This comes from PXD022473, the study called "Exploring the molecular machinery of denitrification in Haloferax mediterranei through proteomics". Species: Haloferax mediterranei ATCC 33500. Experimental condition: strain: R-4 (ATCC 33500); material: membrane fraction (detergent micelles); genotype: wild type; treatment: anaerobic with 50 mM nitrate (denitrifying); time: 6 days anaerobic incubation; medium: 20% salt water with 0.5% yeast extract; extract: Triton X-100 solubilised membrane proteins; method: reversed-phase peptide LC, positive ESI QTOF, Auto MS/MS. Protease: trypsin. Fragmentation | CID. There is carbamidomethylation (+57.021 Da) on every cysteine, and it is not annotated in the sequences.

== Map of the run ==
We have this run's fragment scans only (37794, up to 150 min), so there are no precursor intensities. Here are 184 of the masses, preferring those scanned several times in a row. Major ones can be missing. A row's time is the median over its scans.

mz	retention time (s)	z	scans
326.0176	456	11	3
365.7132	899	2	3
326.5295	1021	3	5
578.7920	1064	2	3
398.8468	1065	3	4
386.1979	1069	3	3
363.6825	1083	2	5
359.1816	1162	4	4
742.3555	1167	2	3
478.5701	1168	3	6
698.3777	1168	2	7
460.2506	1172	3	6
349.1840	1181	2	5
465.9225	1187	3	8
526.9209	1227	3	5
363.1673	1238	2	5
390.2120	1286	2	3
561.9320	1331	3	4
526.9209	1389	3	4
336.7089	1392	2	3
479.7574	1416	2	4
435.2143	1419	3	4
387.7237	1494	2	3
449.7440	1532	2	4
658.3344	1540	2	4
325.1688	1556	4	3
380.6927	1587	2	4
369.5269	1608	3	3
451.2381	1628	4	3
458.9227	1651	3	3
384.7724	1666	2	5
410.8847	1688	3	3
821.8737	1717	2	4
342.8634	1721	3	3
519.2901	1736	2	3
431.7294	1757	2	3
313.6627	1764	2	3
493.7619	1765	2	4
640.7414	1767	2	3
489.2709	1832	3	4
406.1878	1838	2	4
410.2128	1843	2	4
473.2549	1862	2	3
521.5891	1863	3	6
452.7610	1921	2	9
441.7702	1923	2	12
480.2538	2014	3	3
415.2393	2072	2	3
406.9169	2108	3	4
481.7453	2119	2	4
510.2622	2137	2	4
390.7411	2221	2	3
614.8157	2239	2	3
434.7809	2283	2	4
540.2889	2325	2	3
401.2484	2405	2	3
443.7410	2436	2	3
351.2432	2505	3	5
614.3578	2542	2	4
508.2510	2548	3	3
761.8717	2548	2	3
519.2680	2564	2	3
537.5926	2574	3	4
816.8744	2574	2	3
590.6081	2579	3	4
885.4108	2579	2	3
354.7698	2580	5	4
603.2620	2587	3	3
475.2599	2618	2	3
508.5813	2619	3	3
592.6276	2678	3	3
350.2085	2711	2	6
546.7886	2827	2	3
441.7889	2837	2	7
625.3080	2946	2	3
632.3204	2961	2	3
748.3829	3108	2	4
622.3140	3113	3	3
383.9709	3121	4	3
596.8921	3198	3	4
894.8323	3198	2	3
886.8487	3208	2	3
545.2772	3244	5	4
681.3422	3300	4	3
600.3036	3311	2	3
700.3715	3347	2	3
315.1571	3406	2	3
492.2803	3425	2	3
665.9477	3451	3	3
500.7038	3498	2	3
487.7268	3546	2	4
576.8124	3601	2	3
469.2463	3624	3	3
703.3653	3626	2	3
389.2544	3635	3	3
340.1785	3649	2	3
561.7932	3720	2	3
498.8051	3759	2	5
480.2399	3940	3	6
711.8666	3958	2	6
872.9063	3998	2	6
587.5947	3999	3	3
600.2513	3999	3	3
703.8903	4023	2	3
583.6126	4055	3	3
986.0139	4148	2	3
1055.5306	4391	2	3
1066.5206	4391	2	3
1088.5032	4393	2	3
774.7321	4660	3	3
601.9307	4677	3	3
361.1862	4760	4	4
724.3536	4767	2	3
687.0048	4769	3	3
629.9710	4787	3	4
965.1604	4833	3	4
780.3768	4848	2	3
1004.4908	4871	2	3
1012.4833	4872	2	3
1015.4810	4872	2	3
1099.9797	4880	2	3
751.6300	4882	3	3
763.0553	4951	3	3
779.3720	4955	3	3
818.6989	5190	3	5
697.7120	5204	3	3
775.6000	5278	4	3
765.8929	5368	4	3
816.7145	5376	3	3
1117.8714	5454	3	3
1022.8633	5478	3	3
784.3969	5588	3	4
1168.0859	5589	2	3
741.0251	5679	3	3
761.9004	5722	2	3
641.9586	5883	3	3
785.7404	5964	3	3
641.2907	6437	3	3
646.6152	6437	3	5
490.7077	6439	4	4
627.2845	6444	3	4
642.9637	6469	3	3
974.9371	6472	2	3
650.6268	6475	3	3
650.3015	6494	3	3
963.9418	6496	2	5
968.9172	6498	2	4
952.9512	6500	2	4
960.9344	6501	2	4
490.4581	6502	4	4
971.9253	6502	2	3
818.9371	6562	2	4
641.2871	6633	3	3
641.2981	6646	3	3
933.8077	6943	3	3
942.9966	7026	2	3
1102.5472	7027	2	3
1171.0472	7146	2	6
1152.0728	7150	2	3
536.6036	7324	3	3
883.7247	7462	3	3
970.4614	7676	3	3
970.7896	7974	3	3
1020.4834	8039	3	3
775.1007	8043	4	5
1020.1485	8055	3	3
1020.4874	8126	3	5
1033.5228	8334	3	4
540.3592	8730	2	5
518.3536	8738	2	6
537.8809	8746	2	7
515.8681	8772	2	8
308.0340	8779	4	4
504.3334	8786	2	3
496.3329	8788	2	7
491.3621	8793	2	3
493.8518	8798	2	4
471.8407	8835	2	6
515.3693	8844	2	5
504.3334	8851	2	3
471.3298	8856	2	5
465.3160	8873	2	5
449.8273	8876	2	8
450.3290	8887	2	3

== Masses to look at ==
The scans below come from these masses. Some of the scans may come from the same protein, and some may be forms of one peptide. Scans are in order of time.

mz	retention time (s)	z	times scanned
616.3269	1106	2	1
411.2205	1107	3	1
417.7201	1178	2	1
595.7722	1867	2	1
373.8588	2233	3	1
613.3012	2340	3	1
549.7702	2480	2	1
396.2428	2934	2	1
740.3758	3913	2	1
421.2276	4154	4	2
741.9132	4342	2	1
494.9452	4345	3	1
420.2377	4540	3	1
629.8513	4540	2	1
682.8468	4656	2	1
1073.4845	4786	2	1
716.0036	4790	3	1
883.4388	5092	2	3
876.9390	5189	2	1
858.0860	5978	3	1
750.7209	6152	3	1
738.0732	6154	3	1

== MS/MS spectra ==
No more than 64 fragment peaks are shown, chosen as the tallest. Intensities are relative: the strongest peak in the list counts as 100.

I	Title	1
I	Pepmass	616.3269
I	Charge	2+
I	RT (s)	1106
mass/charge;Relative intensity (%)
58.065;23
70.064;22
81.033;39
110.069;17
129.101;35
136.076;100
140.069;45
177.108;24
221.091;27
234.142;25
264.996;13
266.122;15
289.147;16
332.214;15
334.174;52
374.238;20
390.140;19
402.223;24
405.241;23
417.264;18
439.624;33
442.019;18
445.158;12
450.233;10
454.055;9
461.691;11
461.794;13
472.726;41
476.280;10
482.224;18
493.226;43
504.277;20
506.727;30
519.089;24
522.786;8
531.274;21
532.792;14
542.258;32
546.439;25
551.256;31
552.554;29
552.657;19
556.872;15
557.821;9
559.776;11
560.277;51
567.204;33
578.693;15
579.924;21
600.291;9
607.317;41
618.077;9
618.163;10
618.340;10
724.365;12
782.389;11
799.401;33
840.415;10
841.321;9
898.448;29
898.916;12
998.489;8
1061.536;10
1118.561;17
Candidate sequences:
1) IGYVAQHASASK (firm, 99%)
Assignments: 234.142 is y2, 799.401 is y8, 1061.536 is y10, 531.274 is y10++, 1118.561 is y11, 559.776 is y11++, 334.174 is b3, 504.277 is b5, 840.415 is b8, 998.489 is b10, 129.101 is y1-H2O, 782.389 is y8-NH3, 551.256 is y11-NH3++, 476.280 is a5, 607.317 is p-H2O++, 110.069 is imm(H), 136.076 is imm(Y)

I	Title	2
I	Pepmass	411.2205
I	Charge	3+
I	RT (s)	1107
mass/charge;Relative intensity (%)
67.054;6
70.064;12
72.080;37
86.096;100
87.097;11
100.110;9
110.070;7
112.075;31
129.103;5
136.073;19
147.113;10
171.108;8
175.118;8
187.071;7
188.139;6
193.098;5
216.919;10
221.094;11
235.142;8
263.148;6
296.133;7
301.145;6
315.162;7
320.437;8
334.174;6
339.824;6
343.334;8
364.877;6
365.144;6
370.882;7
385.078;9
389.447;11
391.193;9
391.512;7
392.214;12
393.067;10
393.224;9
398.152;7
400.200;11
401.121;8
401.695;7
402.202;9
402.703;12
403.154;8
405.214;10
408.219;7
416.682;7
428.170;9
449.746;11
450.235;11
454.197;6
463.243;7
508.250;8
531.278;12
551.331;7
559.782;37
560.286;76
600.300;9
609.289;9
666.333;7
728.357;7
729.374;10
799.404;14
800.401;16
Same neutral mass as scan 1, in a different charge state and at about the same time. Recurring here: scan 1's b3, y8, y10++ and y11++.
Candidate sequences:
1) IGYVAQHASASK (firm, 99%)
Assignments: 147.113 is y1, 392.214 is y4, 463.243 is y5, 600.300 is y6, 728.357 is y7, 799.404 is y8, 400.200 is y8++, 449.746 is y9++, 531.278 is y10++, 559.782 is y11++, 334.174 is b3, 129.103 is y1-H2O, 391.193 is y8-H2O++, 405.214 is p-H2O+++, 193.098 is int(GY-CO), 221.094 is int(GY), 296.133 is int(HAS), 72.080 is imm(V), 86.096 is imm(L/I), 110.070 is imm(H), 136.073 is imm(Y)

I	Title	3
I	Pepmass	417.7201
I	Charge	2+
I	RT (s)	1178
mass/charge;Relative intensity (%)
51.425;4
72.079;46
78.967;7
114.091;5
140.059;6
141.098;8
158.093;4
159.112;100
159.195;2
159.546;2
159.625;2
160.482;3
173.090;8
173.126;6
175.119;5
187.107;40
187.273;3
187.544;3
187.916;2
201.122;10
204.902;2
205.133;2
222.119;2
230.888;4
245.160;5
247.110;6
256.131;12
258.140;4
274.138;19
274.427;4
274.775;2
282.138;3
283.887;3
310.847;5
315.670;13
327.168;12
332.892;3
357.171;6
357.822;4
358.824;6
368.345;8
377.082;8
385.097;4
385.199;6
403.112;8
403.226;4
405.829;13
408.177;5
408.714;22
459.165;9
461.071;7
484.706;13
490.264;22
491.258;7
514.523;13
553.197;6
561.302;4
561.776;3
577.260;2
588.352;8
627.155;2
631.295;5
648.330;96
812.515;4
Candidate sequences:
1) SVSASLDR (firm, 99%)
Assignments: 175.119 is y1, 403.226 is y3, 490.264 is y4, 561.302 is y5, 648.330 is y6, 187.107 is b2, 274.138 is b3, 158.093 is y1-NH3, 631.295 is y6-NH3, 256.131 is b3-H2O, 327.168 is b4-H2O, 159.112 is a2, 408.714 is p-H2O++, 201.122 is int(SL), 72.079 is imm(V)

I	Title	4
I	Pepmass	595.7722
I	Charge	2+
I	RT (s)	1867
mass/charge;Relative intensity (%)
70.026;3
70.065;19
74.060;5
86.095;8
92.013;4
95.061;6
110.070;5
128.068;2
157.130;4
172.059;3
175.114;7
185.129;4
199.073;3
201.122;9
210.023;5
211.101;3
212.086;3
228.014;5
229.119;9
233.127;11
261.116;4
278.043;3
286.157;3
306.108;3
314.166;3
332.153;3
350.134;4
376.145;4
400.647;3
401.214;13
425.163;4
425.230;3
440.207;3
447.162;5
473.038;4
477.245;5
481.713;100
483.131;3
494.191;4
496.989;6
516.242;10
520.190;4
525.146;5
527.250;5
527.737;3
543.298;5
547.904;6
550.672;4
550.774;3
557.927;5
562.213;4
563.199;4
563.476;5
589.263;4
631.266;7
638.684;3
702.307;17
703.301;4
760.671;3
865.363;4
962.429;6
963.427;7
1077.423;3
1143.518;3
Candidate sequences:
1) LDPYADDPER (firm, 99%)
Assignments: 401.214 is y3, 516.242 is y4, 631.266 is y5, 702.307 is y6, 865.363 is y7, 962.429 is y8, 481.713 is y8++, 229.119 is b2, 201.122 is a2, 350.134 is int(YAD), 562.213 is int(PYADD), 70.065 is imm(P), 86.095 is imm(L/I), 963.427 is y8 isotope

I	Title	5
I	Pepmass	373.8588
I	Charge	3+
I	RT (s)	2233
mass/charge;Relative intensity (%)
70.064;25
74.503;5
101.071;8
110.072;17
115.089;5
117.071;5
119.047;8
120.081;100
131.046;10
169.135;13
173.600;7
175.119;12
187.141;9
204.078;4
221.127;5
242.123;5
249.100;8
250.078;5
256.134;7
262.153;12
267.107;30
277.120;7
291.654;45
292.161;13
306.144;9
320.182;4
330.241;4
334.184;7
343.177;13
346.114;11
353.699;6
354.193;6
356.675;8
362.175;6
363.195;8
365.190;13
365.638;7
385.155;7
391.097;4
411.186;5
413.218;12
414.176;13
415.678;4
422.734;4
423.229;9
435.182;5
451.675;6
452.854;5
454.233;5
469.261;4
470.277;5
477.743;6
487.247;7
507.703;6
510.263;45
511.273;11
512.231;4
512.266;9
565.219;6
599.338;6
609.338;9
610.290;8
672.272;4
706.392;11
Candidate sequences:
1) FEHPVFTSR (firm, 99%)
Assignments: 175.119 is y1, 262.153 is y2, 363.195 is y3, 510.263 is y4, 609.338 is y5, 706.392 is y6, 353.699 is y6++, 277.120 is b2, 414.176 is b3, 610.290 is b5, 413.218 is y7-H2O++, 477.743 is y8-H2O++, 249.100 is int(EH-H2O), 267.107 is int(EH), 70.064 is imm(P), 110.072 is imm(H), 120.081 is imm(F)

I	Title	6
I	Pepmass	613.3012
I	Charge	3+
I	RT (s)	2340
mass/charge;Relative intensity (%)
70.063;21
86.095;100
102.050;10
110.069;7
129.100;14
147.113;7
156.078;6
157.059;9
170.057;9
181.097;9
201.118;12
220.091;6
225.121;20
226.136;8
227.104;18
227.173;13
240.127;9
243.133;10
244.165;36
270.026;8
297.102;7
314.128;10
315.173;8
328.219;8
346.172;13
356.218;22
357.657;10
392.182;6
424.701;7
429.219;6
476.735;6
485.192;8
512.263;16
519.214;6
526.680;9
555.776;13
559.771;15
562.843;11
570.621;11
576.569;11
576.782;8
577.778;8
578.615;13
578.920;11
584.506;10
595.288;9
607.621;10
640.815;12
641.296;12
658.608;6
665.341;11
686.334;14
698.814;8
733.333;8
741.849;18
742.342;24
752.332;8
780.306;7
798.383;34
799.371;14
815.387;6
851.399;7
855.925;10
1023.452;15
Candidate sequences:
1) (+42.01)-SILSDKEHAEPESEPK (firm, 99%)
Assignments: 147.113 is y1, 244.165 is y2, 686.334 is y6, 815.387 is y7, 640.815 is y11++, 741.849 is y13++, 798.383 is y14++, 243.133 is b2, 356.218 is b3, 476.735 is b8++, 512.263 is b9++, 576.782 is b10++, 733.333 is b13++, 225.121 is b2-H2O, 328.219 is a3, 607.621 is p-NH3+++, 227.104 is int(EP), 70.063 is imm(P), 86.095 is imm(L/I), 110.069 is imm(H)

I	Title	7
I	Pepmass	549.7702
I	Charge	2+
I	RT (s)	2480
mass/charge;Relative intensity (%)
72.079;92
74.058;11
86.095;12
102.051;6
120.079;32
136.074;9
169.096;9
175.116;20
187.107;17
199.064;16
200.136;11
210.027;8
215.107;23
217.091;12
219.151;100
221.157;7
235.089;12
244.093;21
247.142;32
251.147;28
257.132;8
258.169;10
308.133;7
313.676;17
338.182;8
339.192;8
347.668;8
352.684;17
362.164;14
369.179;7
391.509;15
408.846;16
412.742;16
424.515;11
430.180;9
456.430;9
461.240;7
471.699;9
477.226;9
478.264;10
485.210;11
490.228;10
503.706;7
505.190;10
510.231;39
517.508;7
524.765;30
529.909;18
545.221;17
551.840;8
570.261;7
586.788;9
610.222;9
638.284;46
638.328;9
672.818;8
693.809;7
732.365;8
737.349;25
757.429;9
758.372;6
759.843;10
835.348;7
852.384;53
Candidate sequences:
1) VFDVQGDYR (firm, 99%)
Assignments: 175.116 is y1, 338.182 is y2, 510.231 is y4, 638.284 is y5, 737.349 is y6, 369.179 is y6++, 852.384 is y7, 247.142 is b2, 362.164 is b3, 461.240 is b4, 835.348 is y7-NH3, 219.151 is a2, 490.228 is int(FDVQ), 72.079 is imm(V), 120.079 is imm(F), 136.074 is imm(Y)

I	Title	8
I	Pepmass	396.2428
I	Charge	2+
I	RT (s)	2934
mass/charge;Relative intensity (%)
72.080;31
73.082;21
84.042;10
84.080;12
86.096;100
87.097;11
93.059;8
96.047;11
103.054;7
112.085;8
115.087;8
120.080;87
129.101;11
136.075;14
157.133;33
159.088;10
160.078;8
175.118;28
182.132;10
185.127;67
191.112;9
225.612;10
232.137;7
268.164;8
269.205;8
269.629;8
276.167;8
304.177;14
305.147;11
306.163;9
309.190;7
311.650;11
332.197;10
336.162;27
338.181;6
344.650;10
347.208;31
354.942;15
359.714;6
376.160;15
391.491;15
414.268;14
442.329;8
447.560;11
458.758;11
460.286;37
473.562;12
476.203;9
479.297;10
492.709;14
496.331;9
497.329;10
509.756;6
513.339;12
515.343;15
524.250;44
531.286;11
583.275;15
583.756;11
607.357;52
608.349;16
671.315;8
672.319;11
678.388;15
Candidate sequences:
1) LAFIATR (firm, 99%)
Assignments: 175.118 is y1, 276.167 is y2, 347.208 is y3, 460.286 is y4, 607.357 is y5, 304.177 is y5++, 678.388 is y6, 185.127 is b2, 332.197 is b3, 157.133 is a2, 86.096 is imm(L/I), 112.085 is imm(R-NH3), 120.080 is imm(F)

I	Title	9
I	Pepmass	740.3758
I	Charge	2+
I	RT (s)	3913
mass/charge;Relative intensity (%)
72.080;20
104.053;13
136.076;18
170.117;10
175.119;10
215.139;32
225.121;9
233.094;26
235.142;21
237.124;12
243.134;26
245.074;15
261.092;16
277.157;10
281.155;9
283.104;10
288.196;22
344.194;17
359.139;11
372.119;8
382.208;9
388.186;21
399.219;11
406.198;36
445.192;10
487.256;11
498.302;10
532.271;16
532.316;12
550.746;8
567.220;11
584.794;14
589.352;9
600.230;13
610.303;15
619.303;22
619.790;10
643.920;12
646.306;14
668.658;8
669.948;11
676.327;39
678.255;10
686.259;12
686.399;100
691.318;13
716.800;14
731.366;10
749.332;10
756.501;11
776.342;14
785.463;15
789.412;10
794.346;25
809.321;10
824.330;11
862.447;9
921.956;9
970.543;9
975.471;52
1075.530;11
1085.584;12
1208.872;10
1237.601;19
Candidate sequences:
1) EIYVADLGSDEIR (firm, 99%)
Assignments: 175.119 is y1, 532.271 is y4, 619.303 is y5, 676.327 is y6, 789.412 is y7, 975.471 is y9, 1237.601 is y11, 243.134 is b2, 406.198 is b3, 691.318 is b6, 610.303 is y11-H2O++, 225.121 is b2-H2O, 388.186 is b3-H2O, 487.256 is b4-H2O, 215.139 is a2, 731.366 is p-H2O++, 445.192 is int(SDEI), 72.080 is imm(V), 136.076 is imm(Y)

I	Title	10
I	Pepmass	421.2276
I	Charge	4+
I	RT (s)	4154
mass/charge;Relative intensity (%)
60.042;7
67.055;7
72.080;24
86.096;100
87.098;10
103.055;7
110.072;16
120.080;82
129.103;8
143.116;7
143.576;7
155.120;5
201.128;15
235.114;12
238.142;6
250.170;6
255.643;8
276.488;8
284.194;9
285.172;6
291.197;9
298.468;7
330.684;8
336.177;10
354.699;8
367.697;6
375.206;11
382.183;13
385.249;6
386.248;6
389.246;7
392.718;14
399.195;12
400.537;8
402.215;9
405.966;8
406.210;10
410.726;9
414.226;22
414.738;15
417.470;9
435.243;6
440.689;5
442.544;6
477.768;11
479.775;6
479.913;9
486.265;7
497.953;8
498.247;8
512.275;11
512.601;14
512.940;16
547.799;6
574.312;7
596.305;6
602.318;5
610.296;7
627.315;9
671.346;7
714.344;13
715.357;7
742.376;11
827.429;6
Candidate sequences:
1) FPHVGFGILSGK(+43.01)DHK (fair, 75%)
2) (+43.01)-FPHVGFGILSGKDHK (speculative, 5%)
The doubt is over which residue is modified.
Assignments (top candidate): 399.195 is y3, 627.315 is y5, 714.344 is y6, 827.429 is y7, 414.226 is y7++, 276.488 is y7+++, 512.275 is y14+++, 382.183 is b3, 742.376 is b7, 512.601 is b14+++, 129.103 is y1-H2O, 610.296 is y5-NH3, 547.799 is b11-H2O++, 284.194 is int(GIL), 72.080 is imm(V), 86.096 is imm(L/I), 110.072 is imm(H), 120.080 is imm(F), 87.098 is imm(L/I) isotope, 512.940 is b14+++ isotope

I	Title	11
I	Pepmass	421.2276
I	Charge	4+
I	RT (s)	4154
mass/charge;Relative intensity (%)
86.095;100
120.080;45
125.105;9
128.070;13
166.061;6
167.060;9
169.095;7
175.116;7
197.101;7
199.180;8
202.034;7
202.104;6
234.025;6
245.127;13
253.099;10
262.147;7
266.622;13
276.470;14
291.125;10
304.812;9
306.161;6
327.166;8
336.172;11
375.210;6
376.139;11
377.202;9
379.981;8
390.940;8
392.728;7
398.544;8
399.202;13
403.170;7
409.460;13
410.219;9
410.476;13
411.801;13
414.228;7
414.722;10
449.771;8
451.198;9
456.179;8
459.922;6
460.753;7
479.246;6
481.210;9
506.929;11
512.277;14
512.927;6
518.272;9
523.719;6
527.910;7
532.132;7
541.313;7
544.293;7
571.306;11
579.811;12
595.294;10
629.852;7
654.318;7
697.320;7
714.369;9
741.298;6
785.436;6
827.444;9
Candidate sequences: not identified

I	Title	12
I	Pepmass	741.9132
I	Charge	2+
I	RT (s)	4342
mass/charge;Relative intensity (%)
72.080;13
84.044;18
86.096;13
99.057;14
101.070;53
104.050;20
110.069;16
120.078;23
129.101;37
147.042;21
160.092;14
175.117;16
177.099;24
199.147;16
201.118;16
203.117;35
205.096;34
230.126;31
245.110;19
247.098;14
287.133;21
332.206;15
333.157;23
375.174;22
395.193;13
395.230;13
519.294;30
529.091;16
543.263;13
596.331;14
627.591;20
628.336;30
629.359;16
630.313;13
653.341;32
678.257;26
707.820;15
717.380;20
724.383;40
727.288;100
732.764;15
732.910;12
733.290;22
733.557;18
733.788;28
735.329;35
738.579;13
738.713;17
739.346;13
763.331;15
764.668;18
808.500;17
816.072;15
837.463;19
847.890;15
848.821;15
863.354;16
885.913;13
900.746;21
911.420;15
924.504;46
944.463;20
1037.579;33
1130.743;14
Candidate sequences:
1) GFQLLSIAGGHAGVR (firm, 99%)
Assignments: 175.117 is y1, 596.331 is y6, 653.341 is y7, 724.383 is y8, 837.463 is y9, 924.504 is y10, 1037.579 is y11, 519.294 is y11++, 205.096 is b2, 333.157 is b3, 628.336 is b6-H2O, 177.099 is a2, 732.910 is p-H2O++, 72.080 is imm(V), 84.044 is imm(Q-NH3), 86.096 is imm(L/I), 101.070 is imm(Q), 110.069 is imm(H), 120.078 is imm(F)

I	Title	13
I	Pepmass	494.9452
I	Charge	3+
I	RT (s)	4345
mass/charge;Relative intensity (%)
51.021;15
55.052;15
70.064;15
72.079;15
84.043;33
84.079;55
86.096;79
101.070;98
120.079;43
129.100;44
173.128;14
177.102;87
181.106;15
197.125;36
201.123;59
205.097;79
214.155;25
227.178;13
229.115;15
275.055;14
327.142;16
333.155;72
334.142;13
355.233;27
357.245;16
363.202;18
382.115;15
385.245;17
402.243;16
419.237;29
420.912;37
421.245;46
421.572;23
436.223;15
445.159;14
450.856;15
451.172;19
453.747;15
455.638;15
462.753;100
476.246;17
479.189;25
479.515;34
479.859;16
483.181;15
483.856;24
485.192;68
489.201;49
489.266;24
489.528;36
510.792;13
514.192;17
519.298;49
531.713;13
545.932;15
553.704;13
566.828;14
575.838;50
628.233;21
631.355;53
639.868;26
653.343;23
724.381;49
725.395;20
The same neutral mass as scan 12, in a different charge state and at about the same time. Recurring here: scan 12's b2, b3, y7, y8 and y11++.
Candidate sequences:
1) GFQLLSIAGGHAGVR (firm, 99%)
Assignments: 402.243 is y4, 653.343 is y7, 724.381 is y8, 419.237 is y9++, 462.753 is y10++, 519.298 is y11++, 575.838 is y12++, 639.868 is y13++, 205.097 is b2, 333.155 is b3, 453.747 is y10-H2O++, 566.828 is y12-H2O++, 631.355 is y13-NH3++, 177.102 is a2, 489.266 is p-NH3+++, 173.128 is int(LS-CO), 201.123 is int(LS), 355.233 is int(QLL), 385.245 is int(LSIA), 72.079 is imm(V), 84.043 is imm(Q-NH3), 86.096 is imm(L/I), 101.070 is imm(Q), 120.079 is imm(F)

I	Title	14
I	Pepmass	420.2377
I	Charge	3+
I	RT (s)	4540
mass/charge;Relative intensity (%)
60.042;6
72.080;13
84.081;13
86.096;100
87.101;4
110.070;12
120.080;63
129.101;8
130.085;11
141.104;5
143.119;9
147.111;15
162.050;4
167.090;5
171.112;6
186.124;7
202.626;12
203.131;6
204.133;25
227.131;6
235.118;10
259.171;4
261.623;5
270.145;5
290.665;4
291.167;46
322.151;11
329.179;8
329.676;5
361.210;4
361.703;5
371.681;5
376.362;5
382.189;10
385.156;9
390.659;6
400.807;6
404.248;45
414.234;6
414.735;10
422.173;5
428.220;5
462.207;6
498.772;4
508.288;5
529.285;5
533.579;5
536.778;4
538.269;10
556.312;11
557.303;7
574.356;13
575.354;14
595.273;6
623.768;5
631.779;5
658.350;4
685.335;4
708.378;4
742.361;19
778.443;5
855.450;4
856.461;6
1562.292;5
Candidate sequences:
1) FPHVGFGILSGK (firm, 99%)
Assignments: 147.111 is y1, 204.133 is y2, 291.167 is y3, 404.248 is y4, 202.626 is y4++, 259.171 is y5++, 574.356 is y6, 361.210 is y7++, 778.443 is y8, 556.312 is y11++, 382.189 is b3, 538.269 is b5, 685.335 is b6, 742.361 is b7, 371.681 is b7++, 855.450 is b8, 428.220 is b8++, 129.101 is y1-H2O, 130.085 is y1-NH3, 186.124 is y2-H2O, 498.772 is y10-H2O++, 414.234 is p-H2O+++, 143.119 is int(GI-CO), 171.112 is int(GI), 235.118 is int(PH), 72.080 is imm(V), 84.081 is imm(K-NH3), 86.096 is imm(L/I), 110.070 is imm(H), 120.080 is imm(F)

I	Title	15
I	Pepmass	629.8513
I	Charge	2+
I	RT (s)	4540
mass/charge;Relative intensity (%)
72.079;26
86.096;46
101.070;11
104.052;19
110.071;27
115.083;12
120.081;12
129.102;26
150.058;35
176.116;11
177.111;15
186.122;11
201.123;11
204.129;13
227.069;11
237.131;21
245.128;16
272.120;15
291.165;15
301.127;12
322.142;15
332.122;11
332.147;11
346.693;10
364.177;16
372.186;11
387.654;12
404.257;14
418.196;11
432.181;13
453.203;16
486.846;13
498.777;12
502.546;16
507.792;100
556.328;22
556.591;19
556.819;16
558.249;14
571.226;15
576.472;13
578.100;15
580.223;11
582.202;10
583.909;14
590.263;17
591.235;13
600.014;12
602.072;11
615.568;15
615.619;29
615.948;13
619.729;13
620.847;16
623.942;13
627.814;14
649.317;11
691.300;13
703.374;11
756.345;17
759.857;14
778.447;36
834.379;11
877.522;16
Same neutral mass as scan 14, in a different charge state and at about the same time. The peaks in common include that scan's y3, y4 and y8.
Candidate sequences:
1) FPHVGFGILSGK (good, 90%)
Assignments: 291.165 is y3, 404.257 is y4, 778.447 is y8, 877.522 is y9, 507.792 is y10++, 245.128 is b2, 129.102 is y1-H2O, 186.122 is y2-H2O, 498.777 is y10-H2O++, 364.177 is b3-H2O, 620.847 is p-H2O++, 72.079 is imm(V), 86.096 is imm(L/I), 110.071 is imm(H), 120.081 is imm(F)

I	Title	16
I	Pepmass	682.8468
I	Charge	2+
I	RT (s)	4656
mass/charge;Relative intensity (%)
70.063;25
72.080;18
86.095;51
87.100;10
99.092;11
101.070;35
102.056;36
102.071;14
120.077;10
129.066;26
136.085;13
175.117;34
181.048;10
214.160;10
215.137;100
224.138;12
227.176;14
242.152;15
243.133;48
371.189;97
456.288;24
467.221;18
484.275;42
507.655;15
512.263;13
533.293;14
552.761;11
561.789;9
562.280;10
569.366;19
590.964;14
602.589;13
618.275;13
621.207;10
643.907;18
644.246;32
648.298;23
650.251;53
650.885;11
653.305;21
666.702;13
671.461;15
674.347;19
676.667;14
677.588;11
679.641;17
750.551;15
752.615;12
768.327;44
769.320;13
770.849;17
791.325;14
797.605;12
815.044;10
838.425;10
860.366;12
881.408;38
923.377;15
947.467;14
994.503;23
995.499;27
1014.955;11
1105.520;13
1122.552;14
Candidate sequences:
1) LEQILDWYER (firm, 99%)
Assignments: 175.117 is y1, 467.221 is y3, 653.305 is y4, 768.327 is y5, 881.408 is y6, 994.503 is y7, 1122.552 is y8, 561.789 is y8++, 243.133 is b2, 371.189 is b3, 484.275 is b4, 1105.520 is y8-NH3, 215.137 is a2, 227.176 is int(IL), 86.095 is imm(L/I), 101.070 is imm(Q), 87.100 is imm(L/I) isotope, 995.499 is y7 isotope

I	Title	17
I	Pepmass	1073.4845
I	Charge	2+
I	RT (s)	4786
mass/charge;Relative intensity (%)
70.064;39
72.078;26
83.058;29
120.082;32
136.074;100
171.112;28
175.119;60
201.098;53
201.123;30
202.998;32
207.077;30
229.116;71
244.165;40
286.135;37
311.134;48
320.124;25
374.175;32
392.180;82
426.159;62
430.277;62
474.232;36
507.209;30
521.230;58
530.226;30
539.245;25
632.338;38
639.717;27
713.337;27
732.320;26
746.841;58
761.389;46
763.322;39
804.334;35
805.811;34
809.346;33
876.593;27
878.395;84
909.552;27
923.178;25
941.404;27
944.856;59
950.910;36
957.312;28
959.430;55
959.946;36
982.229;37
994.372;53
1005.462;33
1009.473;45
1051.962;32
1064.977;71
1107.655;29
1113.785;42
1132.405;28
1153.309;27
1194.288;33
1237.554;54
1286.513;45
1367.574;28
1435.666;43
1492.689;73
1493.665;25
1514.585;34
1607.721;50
Candidate sequences:
1) EVYFDGPTDDFVESDALAR (firm, 99%)
Assignments: 175.119 is y1, 430.277 is y4, 632.338 is y6, 761.389 is y7, 1237.554 is y11, 1435.666 is y13, 1492.689 is y14, 746.841 is y14++, 1607.721 is y15, 959.430 is y17++, 229.116 is b2, 392.180 is b3, 539.245 is b4, 1286.513 is b11, 950.910 is y17-NH3++, 374.175 is b3-H2O, 521.230 is b4-H2O, 1367.574 is b12-H2O, 201.123 is a2, 1064.977 is p-NH3++, 320.124 is int(FDG), 70.064 is imm(P), 72.078 is imm(V), 120.082 is imm(F), 136.074 is imm(Y)

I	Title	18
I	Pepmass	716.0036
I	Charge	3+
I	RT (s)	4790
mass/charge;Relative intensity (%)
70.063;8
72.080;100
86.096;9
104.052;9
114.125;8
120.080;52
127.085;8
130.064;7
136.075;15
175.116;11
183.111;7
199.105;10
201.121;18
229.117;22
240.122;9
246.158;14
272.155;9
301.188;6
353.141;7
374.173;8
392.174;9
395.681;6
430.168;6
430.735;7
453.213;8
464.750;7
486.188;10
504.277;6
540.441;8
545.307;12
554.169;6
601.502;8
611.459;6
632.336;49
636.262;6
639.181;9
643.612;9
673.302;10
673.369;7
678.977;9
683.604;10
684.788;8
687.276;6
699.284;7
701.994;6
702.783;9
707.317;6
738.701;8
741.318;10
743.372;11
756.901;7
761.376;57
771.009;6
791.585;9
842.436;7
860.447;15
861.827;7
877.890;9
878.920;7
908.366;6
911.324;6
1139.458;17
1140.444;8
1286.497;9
The same neutral mass as scan 17, in a different charge state and at about the same time. Shared peaks include scan 17's b2, b11, y1, y6 and y7.
Candidate sequences:
1) EVYFDGPTDDFVESDALAR (good, 90%)
Assignments: 175.116 is y1, 246.158 is y2, 545.307 is y5, 632.336 is y6, 761.376 is y7, 860.447 is y8, 430.735 is y8++, 877.890 is y16++, 229.117 is b2, 1139.458 is b10, 1286.497 is b11, 743.372 is y7-H2O, 842.436 is y8-H2O, 374.173 is b3-H2O, 636.262 is b5-H2O, 201.121 is a2, 70.063 is imm(P), 72.080 is imm(V), 86.096 is imm(L/I), 120.080 is imm(F), 136.075 is imm(Y)

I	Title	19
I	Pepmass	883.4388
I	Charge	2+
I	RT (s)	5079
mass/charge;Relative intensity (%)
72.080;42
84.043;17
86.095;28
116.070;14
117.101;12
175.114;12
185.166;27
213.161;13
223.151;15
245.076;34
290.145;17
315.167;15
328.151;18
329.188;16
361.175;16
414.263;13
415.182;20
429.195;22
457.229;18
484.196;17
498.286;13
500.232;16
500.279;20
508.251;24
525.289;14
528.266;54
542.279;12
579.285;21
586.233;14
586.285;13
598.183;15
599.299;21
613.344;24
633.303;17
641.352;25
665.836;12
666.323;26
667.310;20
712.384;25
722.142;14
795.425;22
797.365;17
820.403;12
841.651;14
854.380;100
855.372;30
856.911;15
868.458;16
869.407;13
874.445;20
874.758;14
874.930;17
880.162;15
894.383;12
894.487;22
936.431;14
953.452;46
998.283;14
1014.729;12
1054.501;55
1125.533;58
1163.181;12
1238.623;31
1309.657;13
Candidate sequences:
1) IVDEALATVGMSAFADR (firm, 99%)
Assignments: 290.145 is y2, 508.251 is y4, 579.285 is y5, 666.323 is y6, 797.365 is y7, 854.380 is y8, 953.452 is y9, 1054.501 is y10, 1125.533 is y11, 1238.623 is y12, 1309.657 is y13, 213.161 is b2, 457.229 is b4, 528.266 is b5, 641.352 is b6, 712.384 is b7, 936.431 is y9-NH3, 795.425 is b8-H2O, 894.487 is b9-H2O, 185.166 is a2, 874.445 is p-H2O++, 874.930 is p-NH3++, 245.076 is int(DE), 415.182 is int(VDEA), 429.195 is int(DEAL), 72.080 is imm(V), 84.043 is imm(E-H2O), 86.095 is imm(L/I)

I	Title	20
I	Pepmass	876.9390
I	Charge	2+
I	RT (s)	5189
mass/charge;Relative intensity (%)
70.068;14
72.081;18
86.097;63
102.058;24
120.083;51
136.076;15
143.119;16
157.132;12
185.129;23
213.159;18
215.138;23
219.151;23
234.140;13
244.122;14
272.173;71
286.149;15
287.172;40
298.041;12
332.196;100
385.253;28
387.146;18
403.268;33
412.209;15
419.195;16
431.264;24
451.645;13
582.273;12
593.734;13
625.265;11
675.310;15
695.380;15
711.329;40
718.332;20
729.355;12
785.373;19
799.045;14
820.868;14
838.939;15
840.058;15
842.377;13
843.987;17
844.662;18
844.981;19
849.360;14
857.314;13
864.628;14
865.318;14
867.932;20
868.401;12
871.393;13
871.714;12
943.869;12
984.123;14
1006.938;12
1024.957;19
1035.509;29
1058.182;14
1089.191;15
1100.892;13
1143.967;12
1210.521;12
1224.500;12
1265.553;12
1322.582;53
Candidate sequences:
1) IAFVGDDPENFYLPR (firm, 99%)
Assignments: 272.173 is y2, 385.253 is y3, 695.380 is y5, 1035.509 is y8, 1265.553 is y10, 1322.582 is y11, 711.329 is y12++, 185.129 is b2, 332.196 is b3, 431.264 is b4, 718.332 is b7, 157.132 is a2, 403.268 is a4, 867.932 is p-H2O++, 868.401 is p-NH3++, 387.146 is int(VGDD), 70.068 is imm(P), 72.081 is imm(V), 86.097 is imm(L/I), 120.083 is imm(F), 136.076 is imm(Y)

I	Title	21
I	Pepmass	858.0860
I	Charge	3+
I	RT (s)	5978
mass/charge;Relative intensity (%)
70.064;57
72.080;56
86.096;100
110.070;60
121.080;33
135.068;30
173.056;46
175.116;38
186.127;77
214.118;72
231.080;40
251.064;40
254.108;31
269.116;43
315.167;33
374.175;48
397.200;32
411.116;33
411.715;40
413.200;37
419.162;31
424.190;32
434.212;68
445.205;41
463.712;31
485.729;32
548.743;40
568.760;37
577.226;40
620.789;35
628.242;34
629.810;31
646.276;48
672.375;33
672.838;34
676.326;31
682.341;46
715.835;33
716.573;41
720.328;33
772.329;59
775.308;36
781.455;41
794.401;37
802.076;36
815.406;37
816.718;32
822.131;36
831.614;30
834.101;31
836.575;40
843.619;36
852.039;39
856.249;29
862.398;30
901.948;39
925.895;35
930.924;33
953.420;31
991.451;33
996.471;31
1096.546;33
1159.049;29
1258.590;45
Candidate sequences:
1) NVPFEALN(+0.98)DLSLPTDVTVSPDGDR (tentative, 40%)
Assignments: 175.116 is y1, 646.276 is y6, 1258.590 is y12, 214.118 is b2, 620.789 is y12-H2O++, 186.127 is a2, 413.200 is int(PTDV), 445.205 is int(PFEA), 70.064 is imm(P), 72.080 is imm(V), 86.096 is imm(L/I)

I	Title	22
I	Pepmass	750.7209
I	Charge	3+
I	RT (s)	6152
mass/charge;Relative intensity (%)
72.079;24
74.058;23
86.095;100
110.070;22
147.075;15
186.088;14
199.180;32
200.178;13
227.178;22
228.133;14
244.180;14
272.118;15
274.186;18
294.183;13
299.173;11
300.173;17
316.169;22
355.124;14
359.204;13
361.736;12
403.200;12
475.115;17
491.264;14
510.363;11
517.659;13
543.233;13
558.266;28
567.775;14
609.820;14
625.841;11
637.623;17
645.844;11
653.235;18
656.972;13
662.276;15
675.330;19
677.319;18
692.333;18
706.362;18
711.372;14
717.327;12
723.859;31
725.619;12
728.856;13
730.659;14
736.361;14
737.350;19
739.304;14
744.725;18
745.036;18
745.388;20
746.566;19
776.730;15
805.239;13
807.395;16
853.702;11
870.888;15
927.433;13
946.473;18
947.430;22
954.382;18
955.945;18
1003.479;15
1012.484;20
Candidate sequences:
1) LILGLLQPDTGSAQLFGEPSR, carrying a calcium ion in place of two protons (+37.947 Da) at an undetermined site (tentative, 40%)
Assignments: 359.204 is y3, 692.333 is y6, 870.888 is y16++, 927.433 is y17++, 955.945 is y18++, 1012.484 is y19++, 675.330 is y19+++, 227.178 is b2, 510.363 is b5, 947.430 is y18-NH3++, 1003.479 is y19-H2O++, 199.180 is a2, 745.036 is p-NH3+++, 86.095 is imm(L/I)

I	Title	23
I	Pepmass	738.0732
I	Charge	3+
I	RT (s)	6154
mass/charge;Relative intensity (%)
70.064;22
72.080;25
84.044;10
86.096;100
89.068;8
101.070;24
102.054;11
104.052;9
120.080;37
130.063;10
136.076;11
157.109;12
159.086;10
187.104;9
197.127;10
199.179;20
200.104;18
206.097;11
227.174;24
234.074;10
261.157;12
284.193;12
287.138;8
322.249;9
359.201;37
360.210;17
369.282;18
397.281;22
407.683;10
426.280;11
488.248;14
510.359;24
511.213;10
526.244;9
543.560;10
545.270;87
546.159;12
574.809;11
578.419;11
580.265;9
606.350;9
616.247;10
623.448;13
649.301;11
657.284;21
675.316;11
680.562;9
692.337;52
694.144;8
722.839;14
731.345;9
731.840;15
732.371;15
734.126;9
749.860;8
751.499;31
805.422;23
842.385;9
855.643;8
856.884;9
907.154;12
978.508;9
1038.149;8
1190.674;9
Candidate sequences:
1) LILGLLQPDTGSAQLFGEPSR (firm, 99%)
Assignments: 359.201 is y3, 488.248 is y4, 545.270 is y5, 692.337 is y6, 805.422 is y7, 731.345 is y14++, 227.174 is b2, 397.281 is b4, 510.359 is b5, 623.448 is b6, 751.499 is b7, 157.109 is y1-H2O, 675.316 is y6-NH3, 722.839 is y14-NH3++, 322.249 is b3-H2O, 1190.674 is b12-H2O, 199.179 is a2, 369.282 is a4, 200.104 is int(AQ), 261.157 is int(LF), 70.064 is imm(P), 84.044 is imm(E-H2O), 86.096 is imm(L/I), 101.070 is imm(Q), 102.054 is imm(E), 120.080 is imm(F), 731.840 is y14++ isotope

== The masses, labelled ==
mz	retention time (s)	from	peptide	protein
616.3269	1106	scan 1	IGYVAQHASASK	znuC
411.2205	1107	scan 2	IGYVAQHASASK	znuC
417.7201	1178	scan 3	SVSASLDR	yuxL
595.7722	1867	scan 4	LDPYADDPER	yuxL
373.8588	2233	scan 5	FEHPVFTSR	yuxL
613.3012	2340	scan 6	(+42.01)-SILSDKEHAEPESEPK	znuC
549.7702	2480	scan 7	VFDVQGDYR	yuxL
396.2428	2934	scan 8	LAFIATR	yuxL
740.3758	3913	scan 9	EIYVADLGSDEIR	yuxL
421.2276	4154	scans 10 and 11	FPHVGFGILSGK(+43.01)DHK (uncertain)	znuC, if the peptide is right
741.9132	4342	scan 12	GFQLLSIAGGHAGVR	yuxL
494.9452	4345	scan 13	GFQLLSIAGGHAGVR	yuxL
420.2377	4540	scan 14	FPHVGFGILSGK	znuC
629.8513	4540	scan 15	FPHVGFGILSGK	znuC
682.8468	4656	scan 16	LEQILDWYER	yuxL
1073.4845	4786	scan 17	EVYFDGPTDDFVESDALAR	znuC
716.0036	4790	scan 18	EVYFDGPTDDFVESDALAR	znuC
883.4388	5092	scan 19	IVDEALATVGMSAFADR	znuC
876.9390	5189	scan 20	IAFVGDDPENFYLPR	yuxL
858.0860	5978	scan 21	NVPFEALN(+0.98)DLSLPTDVTVSPDGDR (only a guess)	yuxL, if the peptide is right
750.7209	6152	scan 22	LILGLLQPDTGSAQLFGEPSR plus a calcium ion in place of two protons (+37.947 Da), site not determined (only a guess)	znuC, if the peptide is right
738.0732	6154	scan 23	LILGLLQPDTGSAQLFGEPSR	znuC

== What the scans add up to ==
- Scans 1, 2, 6, 14, 15, 17, 18, 19 and 23: 6 peptides of Cobalamin import ATP-binding protein BtuD (znuC, I3R776). These scans cover residues 2-17, 71-91, 99-110, 125-136, 140-156 and 236-254 of its 266 residues. Scans 10 and 22 may belong here too.
- Scans 3, 4, 5, 7, 8, 9, 12, 13, 16 and 20: 9 peptides of Acylaminoacyl-peptidase (yuxL, I3R363). These scans cover residues 78-84, 305-340, 371-404, 502-510 and 692-701 of its 710 residues. Scan 21 may belong here too.